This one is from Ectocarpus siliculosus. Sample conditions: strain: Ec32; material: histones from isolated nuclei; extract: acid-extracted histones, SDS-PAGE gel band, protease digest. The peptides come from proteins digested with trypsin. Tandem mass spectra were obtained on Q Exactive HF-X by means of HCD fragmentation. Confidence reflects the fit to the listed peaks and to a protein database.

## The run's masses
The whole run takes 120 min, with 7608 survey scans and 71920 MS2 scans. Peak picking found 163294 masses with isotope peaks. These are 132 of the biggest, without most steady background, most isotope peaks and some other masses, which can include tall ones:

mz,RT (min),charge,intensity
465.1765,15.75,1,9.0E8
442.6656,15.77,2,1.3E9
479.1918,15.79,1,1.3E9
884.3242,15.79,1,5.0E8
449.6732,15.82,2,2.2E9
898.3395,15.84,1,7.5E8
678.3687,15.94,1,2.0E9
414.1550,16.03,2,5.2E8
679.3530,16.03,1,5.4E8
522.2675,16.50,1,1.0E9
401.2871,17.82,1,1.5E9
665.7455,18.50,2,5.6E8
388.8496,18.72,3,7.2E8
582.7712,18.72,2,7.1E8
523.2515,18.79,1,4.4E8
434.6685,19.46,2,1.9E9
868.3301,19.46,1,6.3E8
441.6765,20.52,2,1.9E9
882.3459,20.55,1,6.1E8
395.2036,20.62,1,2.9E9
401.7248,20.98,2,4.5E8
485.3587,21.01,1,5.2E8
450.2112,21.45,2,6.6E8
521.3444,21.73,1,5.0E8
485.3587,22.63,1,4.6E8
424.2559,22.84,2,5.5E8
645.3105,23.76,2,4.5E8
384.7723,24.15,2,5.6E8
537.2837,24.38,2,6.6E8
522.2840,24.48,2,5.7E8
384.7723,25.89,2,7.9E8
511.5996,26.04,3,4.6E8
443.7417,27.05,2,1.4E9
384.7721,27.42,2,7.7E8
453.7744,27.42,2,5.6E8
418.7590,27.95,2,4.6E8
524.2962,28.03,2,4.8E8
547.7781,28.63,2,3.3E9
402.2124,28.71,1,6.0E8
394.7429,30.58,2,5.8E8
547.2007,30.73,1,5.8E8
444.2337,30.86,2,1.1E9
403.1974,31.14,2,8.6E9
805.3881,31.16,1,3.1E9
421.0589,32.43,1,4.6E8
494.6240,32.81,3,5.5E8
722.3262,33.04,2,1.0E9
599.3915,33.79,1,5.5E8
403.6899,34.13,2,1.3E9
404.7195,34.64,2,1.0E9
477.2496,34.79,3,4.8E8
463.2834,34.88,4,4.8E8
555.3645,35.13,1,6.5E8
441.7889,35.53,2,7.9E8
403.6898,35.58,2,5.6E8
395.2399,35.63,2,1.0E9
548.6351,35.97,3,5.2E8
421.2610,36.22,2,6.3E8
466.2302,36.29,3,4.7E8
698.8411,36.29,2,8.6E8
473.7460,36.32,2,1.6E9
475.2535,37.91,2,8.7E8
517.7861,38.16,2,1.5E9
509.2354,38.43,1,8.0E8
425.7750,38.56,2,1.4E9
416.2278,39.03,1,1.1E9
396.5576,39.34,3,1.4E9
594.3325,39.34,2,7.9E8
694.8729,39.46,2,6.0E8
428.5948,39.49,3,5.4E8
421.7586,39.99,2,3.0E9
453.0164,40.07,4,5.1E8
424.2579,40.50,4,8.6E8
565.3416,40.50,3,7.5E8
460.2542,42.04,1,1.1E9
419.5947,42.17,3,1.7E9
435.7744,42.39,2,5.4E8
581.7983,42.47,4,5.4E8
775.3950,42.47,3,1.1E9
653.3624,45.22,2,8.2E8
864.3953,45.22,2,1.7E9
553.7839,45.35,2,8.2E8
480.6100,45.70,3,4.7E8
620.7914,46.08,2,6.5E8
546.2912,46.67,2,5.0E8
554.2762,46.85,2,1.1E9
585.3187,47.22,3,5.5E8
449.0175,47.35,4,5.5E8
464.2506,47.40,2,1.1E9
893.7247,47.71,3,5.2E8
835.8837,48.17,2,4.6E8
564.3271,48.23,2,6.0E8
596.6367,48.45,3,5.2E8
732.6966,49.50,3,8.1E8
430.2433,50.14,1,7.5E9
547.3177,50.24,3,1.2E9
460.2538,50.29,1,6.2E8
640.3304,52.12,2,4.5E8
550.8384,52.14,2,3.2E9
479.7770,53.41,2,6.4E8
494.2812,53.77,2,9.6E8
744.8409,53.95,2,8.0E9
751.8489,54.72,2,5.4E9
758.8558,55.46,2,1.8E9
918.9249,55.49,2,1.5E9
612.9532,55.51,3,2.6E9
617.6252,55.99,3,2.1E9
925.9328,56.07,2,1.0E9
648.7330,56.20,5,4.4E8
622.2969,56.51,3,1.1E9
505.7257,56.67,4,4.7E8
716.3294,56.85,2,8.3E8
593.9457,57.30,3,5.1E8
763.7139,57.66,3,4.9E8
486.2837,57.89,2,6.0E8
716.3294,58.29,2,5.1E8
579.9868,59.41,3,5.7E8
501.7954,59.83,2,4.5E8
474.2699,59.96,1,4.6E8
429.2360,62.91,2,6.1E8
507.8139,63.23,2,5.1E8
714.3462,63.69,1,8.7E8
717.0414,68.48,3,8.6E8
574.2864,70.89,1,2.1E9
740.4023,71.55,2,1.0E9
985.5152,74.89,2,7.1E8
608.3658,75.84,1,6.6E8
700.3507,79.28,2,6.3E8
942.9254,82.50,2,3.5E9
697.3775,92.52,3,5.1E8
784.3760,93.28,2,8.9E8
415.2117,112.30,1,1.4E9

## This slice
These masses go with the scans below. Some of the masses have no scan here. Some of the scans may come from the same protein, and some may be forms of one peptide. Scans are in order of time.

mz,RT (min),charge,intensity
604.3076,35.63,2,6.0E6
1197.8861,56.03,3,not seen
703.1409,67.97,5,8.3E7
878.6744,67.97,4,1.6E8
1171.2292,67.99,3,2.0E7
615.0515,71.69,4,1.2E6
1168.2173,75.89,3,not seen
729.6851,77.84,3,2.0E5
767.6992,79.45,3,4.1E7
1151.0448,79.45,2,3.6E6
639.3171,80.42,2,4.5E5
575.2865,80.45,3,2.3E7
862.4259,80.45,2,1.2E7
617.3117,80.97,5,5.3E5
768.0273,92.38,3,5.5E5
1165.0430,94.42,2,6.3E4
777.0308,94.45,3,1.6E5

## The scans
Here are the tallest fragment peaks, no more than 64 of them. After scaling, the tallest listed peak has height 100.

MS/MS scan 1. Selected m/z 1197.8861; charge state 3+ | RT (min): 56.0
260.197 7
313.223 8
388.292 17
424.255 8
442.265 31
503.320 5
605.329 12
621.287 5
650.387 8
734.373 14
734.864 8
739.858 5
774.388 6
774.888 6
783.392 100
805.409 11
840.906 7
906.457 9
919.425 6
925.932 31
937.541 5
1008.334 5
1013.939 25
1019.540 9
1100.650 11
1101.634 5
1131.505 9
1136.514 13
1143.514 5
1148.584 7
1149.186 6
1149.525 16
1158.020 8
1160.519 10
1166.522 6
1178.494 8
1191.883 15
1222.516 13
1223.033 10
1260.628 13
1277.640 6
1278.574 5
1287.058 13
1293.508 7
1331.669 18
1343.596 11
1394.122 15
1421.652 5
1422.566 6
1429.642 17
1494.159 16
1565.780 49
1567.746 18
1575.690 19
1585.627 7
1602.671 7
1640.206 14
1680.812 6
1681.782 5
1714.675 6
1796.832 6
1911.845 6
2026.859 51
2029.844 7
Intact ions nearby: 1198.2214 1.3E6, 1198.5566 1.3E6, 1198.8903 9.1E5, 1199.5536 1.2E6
Putative IDs:
- LAKEYEATLEEC[Carbamidomethyl]C[Carbamidomethyl]AKDDPHAC[Carbamidomethyl]YSTVFDKLK	confident
Source protein: Albumin (ALB, P02769, Bos taurus), a common contaminant
Fragment annotation: 260.197 (y2), 313.223 (b3), 388.292 (y3), 424.255 (b4-H2O), 442.265 (b4), 503.320 (y4), 605.329 (b5), 650.387 (y5), 734.373 (b6), 734.864 (y12(2+)), 774.388 (y13-H2O(2+)), 774.888 (y13-H2O(2+) isotope), 783.392 (y13(2+)), 805.409 (b7), 840.906 (y14(2+)), 906.457 (b8), 937.541 (y8), 1013.939 (b17(2+)), 1019.540 (b9), 1136.514 (y28(3+)), 1148.584 (b10), 1158.020 (y19(2+)), 1166.522 (b20(2+)), 1191.883 (precursor-H2O(3+)), 1260.628 (y10), 1287.058 (y21(2+)), 1331.669 (y11), 1343.596 (y22(2+)), 1394.122 (y23(2+)), 1429.642 (y24(2+)), 1494.159 (y25(2+)), 1565.780 (y13), 1575.690 (y26(2+)), 1602.671 (b27(2+)), 1640.206 (y27(2+)), 1680.812 (y14), 1796.832 (b15), 1911.845 (b16), 2026.859 (b17)

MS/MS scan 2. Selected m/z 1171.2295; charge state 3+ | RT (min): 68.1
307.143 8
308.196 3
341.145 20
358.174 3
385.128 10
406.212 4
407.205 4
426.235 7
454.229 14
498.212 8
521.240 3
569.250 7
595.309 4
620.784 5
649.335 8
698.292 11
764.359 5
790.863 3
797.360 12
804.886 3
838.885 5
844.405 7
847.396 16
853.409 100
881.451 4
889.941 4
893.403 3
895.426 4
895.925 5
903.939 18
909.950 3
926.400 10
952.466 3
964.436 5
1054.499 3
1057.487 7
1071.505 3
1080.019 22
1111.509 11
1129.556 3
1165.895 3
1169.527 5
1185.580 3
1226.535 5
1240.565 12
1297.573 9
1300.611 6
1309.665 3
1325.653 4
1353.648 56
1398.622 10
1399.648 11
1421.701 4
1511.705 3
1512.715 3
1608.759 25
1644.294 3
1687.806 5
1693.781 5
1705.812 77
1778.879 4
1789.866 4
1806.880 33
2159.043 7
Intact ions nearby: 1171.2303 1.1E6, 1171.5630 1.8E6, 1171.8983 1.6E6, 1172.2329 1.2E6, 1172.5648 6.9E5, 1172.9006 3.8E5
Putative IDs:
- SHC[Carbamidomethyl]IAEVEKDAIPENLPPLTADFAEDKDVC[Carbamidomethyl]K	confident
Source protein: Albumin (ALB, P02769, Bos taurus), a common contaminant
Fragment annotation: 307.143 (y2), 308.196 (internal LPP), 341.145 (internal PEN), 385.128 (b3), 406.212 (y3), 454.229 (internal IPEN), 498.212 (b4), 521.240 (y4), 569.250 (b5), 595.309 (internal PPLTAD), 620.784 (b11(2+)), 649.335 (y5), 698.292 (b6), 764.359 (y6), 797.360 (b7), 804.886 (y14(2+)), 838.885 (b15-NH3(2+)), 844.405 (y15-H2O(2+)), 847.396 (b15(2+)), 853.409 (y15(2+)), 893.403 (y7), 895.426 (b16-NH3(2+)), 895.925 (b16-NH3(2+) isotope), 903.939 (b16(2+)), 909.950 (y16(2+)), 926.400 (b8), 952.466 (b17(2+)), 964.436 (y8), 1054.499 (b9), 1071.505 (y19-NH3(2+)), 1080.019 (y19(2+)), 1111.509 (y9), 1169.527 (b10), 1226.535 (y10), 1240.565 (b11), 1297.573 (y11), 1325.653 (a12), 1353.648 (b12), 1398.622 (y12), 1511.705 (y13), 1512.715 (y13 isotope), 1608.759 (y14), 1644.294 (y29(2+)), 1687.806 (y15-H2O), 1693.781 (b15), 1705.812 (y15), 1778.879 (a16), 1806.880 (b16), 2159.043 (y19)

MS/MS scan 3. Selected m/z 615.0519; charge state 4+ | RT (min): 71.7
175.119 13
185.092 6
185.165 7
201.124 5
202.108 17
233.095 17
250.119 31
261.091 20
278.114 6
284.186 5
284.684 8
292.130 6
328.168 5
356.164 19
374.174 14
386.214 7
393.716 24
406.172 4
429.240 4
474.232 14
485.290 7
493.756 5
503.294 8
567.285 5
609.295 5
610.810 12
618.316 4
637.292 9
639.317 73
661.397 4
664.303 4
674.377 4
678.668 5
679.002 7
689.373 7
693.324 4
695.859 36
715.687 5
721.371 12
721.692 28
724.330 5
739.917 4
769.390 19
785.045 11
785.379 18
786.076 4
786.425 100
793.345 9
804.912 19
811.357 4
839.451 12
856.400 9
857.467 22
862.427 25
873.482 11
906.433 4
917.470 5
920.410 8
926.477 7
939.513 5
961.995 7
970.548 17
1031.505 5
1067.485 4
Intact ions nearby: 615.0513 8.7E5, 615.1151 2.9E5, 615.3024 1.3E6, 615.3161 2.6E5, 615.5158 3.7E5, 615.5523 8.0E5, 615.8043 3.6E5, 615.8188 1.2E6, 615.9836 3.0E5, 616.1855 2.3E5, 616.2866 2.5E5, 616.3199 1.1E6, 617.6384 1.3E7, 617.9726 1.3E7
Putative IDs:
- NYQEAKDAFLGSFLYEYSRR	confident
Source protein: Albumin (ALB, P02769, Bos taurus), a common contaminant
Fragment annotation: 175.119 (y1), 250.119 (a2), 261.091 (b2-NH3), 278.114 (b2), 292.130 (internal GSF), 406.172 (b3), 493.756 (y7(2+)), 567.285 (y8(2+)), 610.810 (y9(2+)), 639.317 (y10(2+)), 693.324 (y5-NH3), 695.859 (y11(2+)), 769.390 (y12(2+)), 804.912 (y13(2+)), 856.400 (y6-NH3), 862.427 (y14(2+)), 917.470 (y15-H2O(2+)), 920.410 (b8), 926.477 (y15(2+)), 961.995 (y16(2+)), 1067.485 (b9)
Likely also present: EMLAPWGLASR, charge 2, m/z 615.82; its peaks: 374.174 (b3), 503.294 (y5), 689.373 (y6), 786.425 (y7), 857.467 (y8), 970.548 (y9)

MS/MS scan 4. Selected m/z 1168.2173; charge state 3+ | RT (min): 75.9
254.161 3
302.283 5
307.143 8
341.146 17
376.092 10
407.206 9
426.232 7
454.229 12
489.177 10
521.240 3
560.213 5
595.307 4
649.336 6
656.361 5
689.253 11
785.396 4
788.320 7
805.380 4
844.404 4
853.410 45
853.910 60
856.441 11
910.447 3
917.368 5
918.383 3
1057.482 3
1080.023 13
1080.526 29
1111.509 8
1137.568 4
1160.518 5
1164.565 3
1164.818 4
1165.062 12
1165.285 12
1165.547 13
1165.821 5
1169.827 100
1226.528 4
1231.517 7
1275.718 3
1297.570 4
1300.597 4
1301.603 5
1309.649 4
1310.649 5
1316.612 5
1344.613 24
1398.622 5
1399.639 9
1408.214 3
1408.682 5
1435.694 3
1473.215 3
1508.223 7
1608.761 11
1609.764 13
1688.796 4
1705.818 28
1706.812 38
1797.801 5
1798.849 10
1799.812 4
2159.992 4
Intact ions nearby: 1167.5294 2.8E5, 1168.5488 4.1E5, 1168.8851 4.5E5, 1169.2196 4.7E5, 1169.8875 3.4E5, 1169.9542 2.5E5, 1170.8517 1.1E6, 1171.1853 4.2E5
Against scan 2, this peptide measures about 9.04 Da lighter. Shared peaks include scan 2's y9, y10, y11, y12, y14, y15, y15(2+) and y19(2+). Shifted by that mass: scan 2's b3 to 376.092, b4 to 489.177, b5 to 560.213, b6 to 689.253, b7 to 788.320.
Putative IDs:
- SHC[Trioxidation]IAEVEKDAIPENLPPLTADFAEDKDVC[Carbamidomethyl]K	probable
Source protein: Albumin (ALB, P02769, Bos taurus), a common contaminant
Fragment annotation: 307.143 (y2), 341.146 (internal PEN), 376.092 (b3), 454.229 (internal IPEN), 489.177 (b4), 521.240 (y4), 560.213 (b5), 595.307 (internal PPLTAD), 649.336 (y5), 689.253 (b6), 788.320 (b7), 844.404 (y15-H2O(2+)), 853.410 (y15(2+)), 853.910 (y15(2+) isotope), 917.368 (b8), 1080.023 (y19(2+)), 1080.526 (y19(2+) isotope), 1111.509 (y9), 1226.528 (y10), 1231.517 (b11), 1297.570 (y11), 1316.612 (a12), 1344.613 (b12), 1398.622 (y12), 1608.761 (y14), 1609.764 (y14 isotope), 1688.796 (y15-NH3), 1705.818 (y15), 1706.812 (y15 isotope)

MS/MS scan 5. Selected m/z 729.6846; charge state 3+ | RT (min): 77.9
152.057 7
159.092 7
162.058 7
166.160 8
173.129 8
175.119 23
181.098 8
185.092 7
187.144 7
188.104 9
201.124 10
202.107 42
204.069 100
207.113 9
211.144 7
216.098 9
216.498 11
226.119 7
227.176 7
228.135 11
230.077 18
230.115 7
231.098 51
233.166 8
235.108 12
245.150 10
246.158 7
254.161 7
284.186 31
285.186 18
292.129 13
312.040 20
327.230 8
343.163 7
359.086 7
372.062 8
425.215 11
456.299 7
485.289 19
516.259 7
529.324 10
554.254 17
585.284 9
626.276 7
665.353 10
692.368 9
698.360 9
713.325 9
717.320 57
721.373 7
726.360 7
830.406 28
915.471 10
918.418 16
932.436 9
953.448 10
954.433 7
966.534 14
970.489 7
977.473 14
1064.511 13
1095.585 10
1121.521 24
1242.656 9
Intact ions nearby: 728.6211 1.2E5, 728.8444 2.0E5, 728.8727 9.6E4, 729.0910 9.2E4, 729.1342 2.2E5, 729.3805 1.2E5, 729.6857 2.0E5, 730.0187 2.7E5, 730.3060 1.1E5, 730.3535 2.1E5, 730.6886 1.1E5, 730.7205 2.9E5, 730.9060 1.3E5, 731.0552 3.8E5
Putative IDs:
- YQEAKDAFLGSFLYEYSR	confident
Source protein: Albumin (ALB, P02769, Bos taurus), a common contaminant
Fragment annotation: 175.119 (y1), 292.129 (b2), 425.215 (y3), 554.254 (y4), 717.320 (y5), 830.406 (y6), 953.448 (b8), 977.473 (y7), 1064.511 (y8), 1121.521 (y9)

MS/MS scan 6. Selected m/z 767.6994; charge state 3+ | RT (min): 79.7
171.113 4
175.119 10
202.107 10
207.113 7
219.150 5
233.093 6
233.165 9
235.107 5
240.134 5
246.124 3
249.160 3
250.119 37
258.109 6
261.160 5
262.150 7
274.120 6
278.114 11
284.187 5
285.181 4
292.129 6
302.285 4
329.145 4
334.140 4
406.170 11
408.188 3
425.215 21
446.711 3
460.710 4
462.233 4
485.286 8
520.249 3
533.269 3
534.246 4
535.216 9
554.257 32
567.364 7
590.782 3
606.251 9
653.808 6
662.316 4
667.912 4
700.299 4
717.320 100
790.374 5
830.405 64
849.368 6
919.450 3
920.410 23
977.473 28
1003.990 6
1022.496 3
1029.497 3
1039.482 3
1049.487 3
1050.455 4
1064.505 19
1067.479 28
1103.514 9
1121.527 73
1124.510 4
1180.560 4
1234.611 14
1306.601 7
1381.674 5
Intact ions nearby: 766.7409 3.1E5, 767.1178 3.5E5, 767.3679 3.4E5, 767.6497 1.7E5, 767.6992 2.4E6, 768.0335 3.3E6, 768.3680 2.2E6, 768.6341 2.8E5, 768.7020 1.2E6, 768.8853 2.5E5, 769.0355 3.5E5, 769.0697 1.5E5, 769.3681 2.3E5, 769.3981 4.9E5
Compared with scan 5, the neutral mass is about 114.04 Da heavier. Recurring here: scan 5's y1, y3, y4, y5, y6, y7, y8 and y9. Moved by the same mass: that scan's b2 to 406.170 (b3 here), b8 to 1067.479 (b9 here).
Putative IDs:
- NYQEAKDAFLGSFLYEYSR	confident
Source protein: Albumin (ALB, P02769, Bos taurus), a common contaminant
Fragment annotation: 171.113 (internal LG), 175.119 (y1), 207.113 (internal SF-CO), 233.165 (internal FL-CO), 235.107 (internal SF), 250.119 (a2), 258.109 (internal QE), 261.160 (internal FL), 262.150 (y2), 278.114 (b2), 292.129 (internal YQ), 329.145 (internal QEA), 334.140 (internal DAF), 406.170 (b3), 408.188 (y3-NH3), 425.215 (y3), 460.710 (b8(2+)), 462.233 (internal KDAF), 534.246 (b9(2+)), 535.216 (b4), 554.257 (y4), 590.782 (b10(2+)), 606.251 (b5), 653.808 (b12-H2O(2+)), 700.299 (y5-NH3), 717.320 (y5), 830.405 (y6), 849.368 (b7), 920.410 (b8), 977.473 (y7), 1003.990 (y17-NH3(2+)), 1039.482 (a9), 1050.455 (b9-NH3), 1064.505 (y8), 1067.479 (b9), 1103.514 (y9-H2O), 1121.527 (y9), 1180.560 (b10), 1234.611 (y10), 1306.601 (b12-H2O), 1381.674 (y11)

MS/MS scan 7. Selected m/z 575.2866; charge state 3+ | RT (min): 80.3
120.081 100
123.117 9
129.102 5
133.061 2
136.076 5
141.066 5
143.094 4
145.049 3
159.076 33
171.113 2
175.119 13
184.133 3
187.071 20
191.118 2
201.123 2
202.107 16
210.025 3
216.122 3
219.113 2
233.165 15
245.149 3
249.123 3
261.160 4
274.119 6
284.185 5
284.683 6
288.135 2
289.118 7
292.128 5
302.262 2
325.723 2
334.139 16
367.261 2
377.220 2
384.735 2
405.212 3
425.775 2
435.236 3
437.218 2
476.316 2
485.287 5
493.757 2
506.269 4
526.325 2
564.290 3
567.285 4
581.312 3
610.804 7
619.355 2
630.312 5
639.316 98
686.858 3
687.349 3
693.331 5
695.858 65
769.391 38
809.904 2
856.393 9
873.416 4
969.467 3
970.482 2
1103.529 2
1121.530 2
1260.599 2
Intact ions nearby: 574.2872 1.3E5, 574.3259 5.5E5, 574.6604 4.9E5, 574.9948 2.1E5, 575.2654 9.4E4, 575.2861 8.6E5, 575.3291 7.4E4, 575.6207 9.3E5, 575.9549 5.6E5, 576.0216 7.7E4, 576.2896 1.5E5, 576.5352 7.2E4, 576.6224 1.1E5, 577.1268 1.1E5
Relative to scan 3, this peptide measures about 733.34 Da lighter. Shared peaks include scan 3's y1, y7(2+), y8(2+), y9(2+), y10(2+), y11(2+) and y12(2+). Moved by the same mass: that scan's b8 to 187.071 (b2 here), b9 to 334.139 (b3 here).
Putative IDs:
- DAFLGSFLYEYSRR	confident
Source protein: Albumin (ALB, P02769, Bos taurus), a common contaminant
Fragment annotation: 120.081 (F immonium), 136.076 (Y immonium), 159.076 (a2), 171.113 (internal LG), 175.119 (y1), 187.071 (b2), 191.118 (internal AF-CO), 219.113 (internal AF), 233.165 (internal FL-CO), 261.160 (internal FL), 274.119 (internal GSF-H2O), 292.128 (internal GSF), 334.139 (b3), 405.212 (internal FLGS), 437.218 (y6(2+)), 493.757 (y7(2+)), 564.290 (y4-NH3), 567.285 (y8(2+)), 581.312 (y4), 610.804 (y9(2+)), 630.312 (y10-H2O(2+)), 639.316 (y10(2+)), 686.858 (y11-H2O(2+)), 687.349 (y11-NH3(2+)), 693.331 (y5-NH3), 695.858 (y11(2+)), 769.391 (y12(2+)), 856.393 (y6-NH3), 873.416 (y6), 969.467 (y7-NH3), 1260.599 (y10-NH3)

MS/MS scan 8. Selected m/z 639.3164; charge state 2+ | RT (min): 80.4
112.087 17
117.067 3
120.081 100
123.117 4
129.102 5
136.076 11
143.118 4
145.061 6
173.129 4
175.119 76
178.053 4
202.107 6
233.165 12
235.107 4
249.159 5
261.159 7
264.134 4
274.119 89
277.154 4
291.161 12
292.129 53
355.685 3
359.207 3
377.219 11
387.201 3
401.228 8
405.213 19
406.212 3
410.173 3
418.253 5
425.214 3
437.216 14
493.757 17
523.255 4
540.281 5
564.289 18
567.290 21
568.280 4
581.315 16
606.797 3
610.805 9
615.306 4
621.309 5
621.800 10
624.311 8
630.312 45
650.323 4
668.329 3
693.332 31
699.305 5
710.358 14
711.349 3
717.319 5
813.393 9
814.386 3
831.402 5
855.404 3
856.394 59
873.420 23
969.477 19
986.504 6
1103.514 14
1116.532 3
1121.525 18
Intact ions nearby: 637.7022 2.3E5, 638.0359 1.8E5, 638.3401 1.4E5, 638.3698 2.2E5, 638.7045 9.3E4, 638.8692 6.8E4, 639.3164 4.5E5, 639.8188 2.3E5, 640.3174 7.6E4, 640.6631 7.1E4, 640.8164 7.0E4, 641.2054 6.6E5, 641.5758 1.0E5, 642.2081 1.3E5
Compared with scan 7, this peptide measures about 446.22 Da lighter. The two peak together, so the shorter may have broken off the longer in the ion source. Shared peaks include that scan's y1, y4, y6, y6(2+), y7(2+), y8(2+) and y9(2+).
Putative IDs:
- GSFLYEYSRR	confident
Source protein: Albumin (ALB, P02769, Bos taurus), a common contaminant
Fragment annotation: 112.087 (R-NH3 immonium), 117.067 (a2), 120.081 (F immonium), 136.076 (Y immonium), 145.061 (b2), 175.119 (y1), 233.165 (internal FL-CO), 235.107 (internal SF), 249.159 (internal LY-CO), 261.159 (internal FL), 264.134 (a3), 274.119 (b3-H2O), 277.154 (internal LY), 292.129 (b3), 355.685 (y5(2+)), 377.219 (a4), 387.201 (b4-H2O), 401.228 (y3-NH3), 405.213 (b4), 418.253 (y3), 437.216 (y6(2+)), 493.757 (y7(2+)), 540.281 (a5), 564.289 (y4-NH3), 567.290 (y8(2+)), 568.280 (b5), 581.315 (y4), 610.805 (y9(2+)), 630.312 (precursor-H2O(2+)), 693.332 (y5-NH3), 710.358 (y5), 855.404 (y6-H2O), 856.394 (y6-NH3), 873.420 (y6), 969.477 (y7-NH3), 986.504 (y7), 1103.514 (b9)

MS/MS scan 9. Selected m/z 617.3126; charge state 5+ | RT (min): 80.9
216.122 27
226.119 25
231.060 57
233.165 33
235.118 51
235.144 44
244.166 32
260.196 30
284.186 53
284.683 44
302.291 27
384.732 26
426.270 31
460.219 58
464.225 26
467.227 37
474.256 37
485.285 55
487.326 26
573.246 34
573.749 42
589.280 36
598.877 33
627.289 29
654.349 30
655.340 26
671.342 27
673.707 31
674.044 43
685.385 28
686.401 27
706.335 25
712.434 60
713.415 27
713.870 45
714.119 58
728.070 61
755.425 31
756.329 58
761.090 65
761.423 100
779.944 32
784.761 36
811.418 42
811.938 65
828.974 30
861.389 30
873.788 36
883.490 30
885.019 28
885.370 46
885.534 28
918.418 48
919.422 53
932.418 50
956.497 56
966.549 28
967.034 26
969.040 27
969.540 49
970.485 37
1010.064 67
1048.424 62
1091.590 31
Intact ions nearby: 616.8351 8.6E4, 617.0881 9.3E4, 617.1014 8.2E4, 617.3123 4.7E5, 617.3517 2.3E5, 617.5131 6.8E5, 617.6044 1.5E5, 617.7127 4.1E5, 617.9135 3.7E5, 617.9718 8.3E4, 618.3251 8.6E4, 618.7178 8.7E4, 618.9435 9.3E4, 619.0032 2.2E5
Putative IDs:
- DDPHAC[Carbamidomethyl]YSTVFDKLKHLVDEPQNLIK	possible
Source protein: Albumin (ALB, P02769, Bos taurus), a common contaminant, if the peptide is right
Fragment annotation: 231.060 (b2), 244.166 (y4(2+)), 260.196 (y2), 487.326 (y4), 712.434 (y6), 956.497 (y8), 969.040 (y16(2+)), 969.540 (y16(2+) isotope), 1010.064 (y17-NH3(2+))

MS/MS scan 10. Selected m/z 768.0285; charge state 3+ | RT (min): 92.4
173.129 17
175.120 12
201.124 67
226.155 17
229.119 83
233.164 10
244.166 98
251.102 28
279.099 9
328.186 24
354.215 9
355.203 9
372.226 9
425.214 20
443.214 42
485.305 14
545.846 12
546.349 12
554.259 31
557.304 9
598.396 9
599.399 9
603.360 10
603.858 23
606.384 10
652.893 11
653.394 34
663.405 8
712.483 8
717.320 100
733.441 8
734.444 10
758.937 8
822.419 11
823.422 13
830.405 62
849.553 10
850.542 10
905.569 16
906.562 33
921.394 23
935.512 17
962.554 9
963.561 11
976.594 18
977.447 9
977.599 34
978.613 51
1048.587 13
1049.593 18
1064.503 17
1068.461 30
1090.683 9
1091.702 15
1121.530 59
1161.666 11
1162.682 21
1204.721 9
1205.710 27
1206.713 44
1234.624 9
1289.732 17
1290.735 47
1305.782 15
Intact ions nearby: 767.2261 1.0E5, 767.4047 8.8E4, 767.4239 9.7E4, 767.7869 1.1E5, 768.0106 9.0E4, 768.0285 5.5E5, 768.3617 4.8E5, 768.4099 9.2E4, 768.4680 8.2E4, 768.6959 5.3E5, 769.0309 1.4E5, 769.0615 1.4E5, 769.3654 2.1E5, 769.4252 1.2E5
Relative to scan 6, this peptide measures about 0.99 Da heavier. Recurring here: that scan's y1, y3, y4, y5, y6, y8, y9 and y10. Shifted by that mass: that scan's b2 to 279.099, b8 to 921.394, b9 to 1068.461.
Putative IDs:
- N[Deamidated]YQEAKDAFLGSFLYEYSR	probable
Source protein: Albumin (ALB, P02769, Bos taurus), a common contaminant
Fragment annotation: 175.120 (y1), 251.102 (a2), 279.099 (b2), 425.214 (y3), 554.259 (y4), 717.320 (y5), 830.405 (y6), 921.394 (b8), 1064.503 (y8), 1068.461 (b9), 1121.530 (y9), 1234.624 (y10)

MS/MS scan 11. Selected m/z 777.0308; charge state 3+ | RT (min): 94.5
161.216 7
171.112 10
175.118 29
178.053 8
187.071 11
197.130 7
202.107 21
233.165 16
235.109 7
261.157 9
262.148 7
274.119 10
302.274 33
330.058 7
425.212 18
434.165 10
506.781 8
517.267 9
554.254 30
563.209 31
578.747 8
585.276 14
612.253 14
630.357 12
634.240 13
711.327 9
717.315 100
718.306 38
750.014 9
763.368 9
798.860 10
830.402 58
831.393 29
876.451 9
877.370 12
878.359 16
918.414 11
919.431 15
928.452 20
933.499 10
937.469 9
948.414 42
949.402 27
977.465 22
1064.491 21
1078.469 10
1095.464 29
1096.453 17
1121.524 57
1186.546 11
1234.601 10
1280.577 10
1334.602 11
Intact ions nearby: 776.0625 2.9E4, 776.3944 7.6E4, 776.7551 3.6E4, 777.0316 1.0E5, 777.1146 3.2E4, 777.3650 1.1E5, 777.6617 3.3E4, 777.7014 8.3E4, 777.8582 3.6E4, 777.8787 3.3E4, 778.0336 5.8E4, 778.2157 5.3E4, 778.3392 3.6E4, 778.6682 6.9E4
Compared with scan 6, this peptide measures about 27.99 Da heavier. Recurring here: that scan's y3, y4, y5, y6, y7, y8, y9 and y10. Shifted by that mass: scan 6's b3 to 434.165, b4 to 563.209, b5 to 634.240, b7 to 877.370, b8 to 948.414.
Putative IDs:
- [Formyl]-NYQEAKDAFLGSFLYEYSR	probable
Source protein: Albumin (ALB, P02769, Bos taurus), a common contaminant
Fragment annotation: 171.112 (internal LG), 175.118 (y1), 187.071 (internal DA), 233.165 (internal FL-CO), 235.109 (internal SF), 261.157 (internal FL), 262.148 (y2), 425.212 (y3), 434.165 (b3), 554.254 (y4), 563.209 (b4), 634.240 (b5), 717.315 (y5), 830.402 (y6), 877.370 (b7), 948.414 (b8), 977.465 (y7), 1064.491 (y8), 1095.464 (b9), 1121.524 (y9), 1234.601 (y10), 1334.602 (b12-H2O)

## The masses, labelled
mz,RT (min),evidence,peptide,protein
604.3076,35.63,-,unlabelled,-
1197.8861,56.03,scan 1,LAKEYEATLEEC[Carbamidomethyl]C[Carbamidomethyl]AKDDPHAC[Carbamidomethyl]YSTVFDKLK,"ALB of Bos taurus, a contaminant"
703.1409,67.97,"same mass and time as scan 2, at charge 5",SHC[Carbamidomethyl]IAEVEKDAIPENLPPLTADFAEDKDVC[Carbamidomethyl]K,"ALB of Bos taurus, a contaminant"
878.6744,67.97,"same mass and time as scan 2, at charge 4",SHC[Carbamidomethyl]IAEVEKDAIPENLPPLTADFAEDKDVC[Carbamidomethyl]K,"ALB of Bos taurus, a contaminant"
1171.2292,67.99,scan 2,SHC[Carbamidomethyl]IAEVEKDAIPENLPPLTADFAEDKDVC[Carbamidomethyl]K,"ALB of Bos taurus, a contaminant"
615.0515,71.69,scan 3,NYQEAKDAFLGSFLYEYSRR,"ALB of Bos taurus, a contaminant"
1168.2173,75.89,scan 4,SHC[Trioxidation]IAEVEKDAIPENLPPLTADFAEDKDVC[Carbamidomethyl]K,"ALB of Bos taurus, a contaminant"
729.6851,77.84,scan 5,YQEAKDAFLGSFLYEYSR,"ALB of Bos taurus, a contaminant"
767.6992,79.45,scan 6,NYQEAKDAFLGSFLYEYSR,"ALB of Bos taurus, a contaminant"
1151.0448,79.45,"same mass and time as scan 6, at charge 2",NYQEAKDAFLGSFLYEYSR,"ALB of Bos taurus, a contaminant"
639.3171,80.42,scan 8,GSFLYEYSRR,"ALB of Bos taurus, a contaminant"
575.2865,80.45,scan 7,DAFLGSFLYEYSRR,"ALB of Bos taurus, a contaminant"
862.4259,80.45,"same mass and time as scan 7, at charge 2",DAFLGSFLYEYSRR,"ALB of Bos taurus, a contaminant"
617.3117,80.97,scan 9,DDPHAC[Carbamidomethyl]YSTVFDKLKHLVDEPQNLIK (uncertain),"ALB of Bos taurus, a contaminant, if the peptide is right"
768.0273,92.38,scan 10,N[Deamidated]YQEAKDAFLGSFLYEYSR,"ALB of Bos taurus, a contaminant"
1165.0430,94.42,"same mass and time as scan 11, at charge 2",[Formyl]-NYQEAKDAFLGSFLYEYSR,"ALB of Bos taurus, a contaminant"
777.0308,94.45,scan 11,[Formyl]-NYQEAKDAFLGSFLYEYSR,"ALB of Bos taurus, a contaminant"

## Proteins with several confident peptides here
- Scans 1, 2, 3, 4, 5, 6, 7, 8, 10 and 11: 7 peptides of Albumin (ALB, P02769, Bos taurus), a common contaminant. These scans cover residues 310-360 and 372-401 of its 607 residues. Scan 9 may belong here too.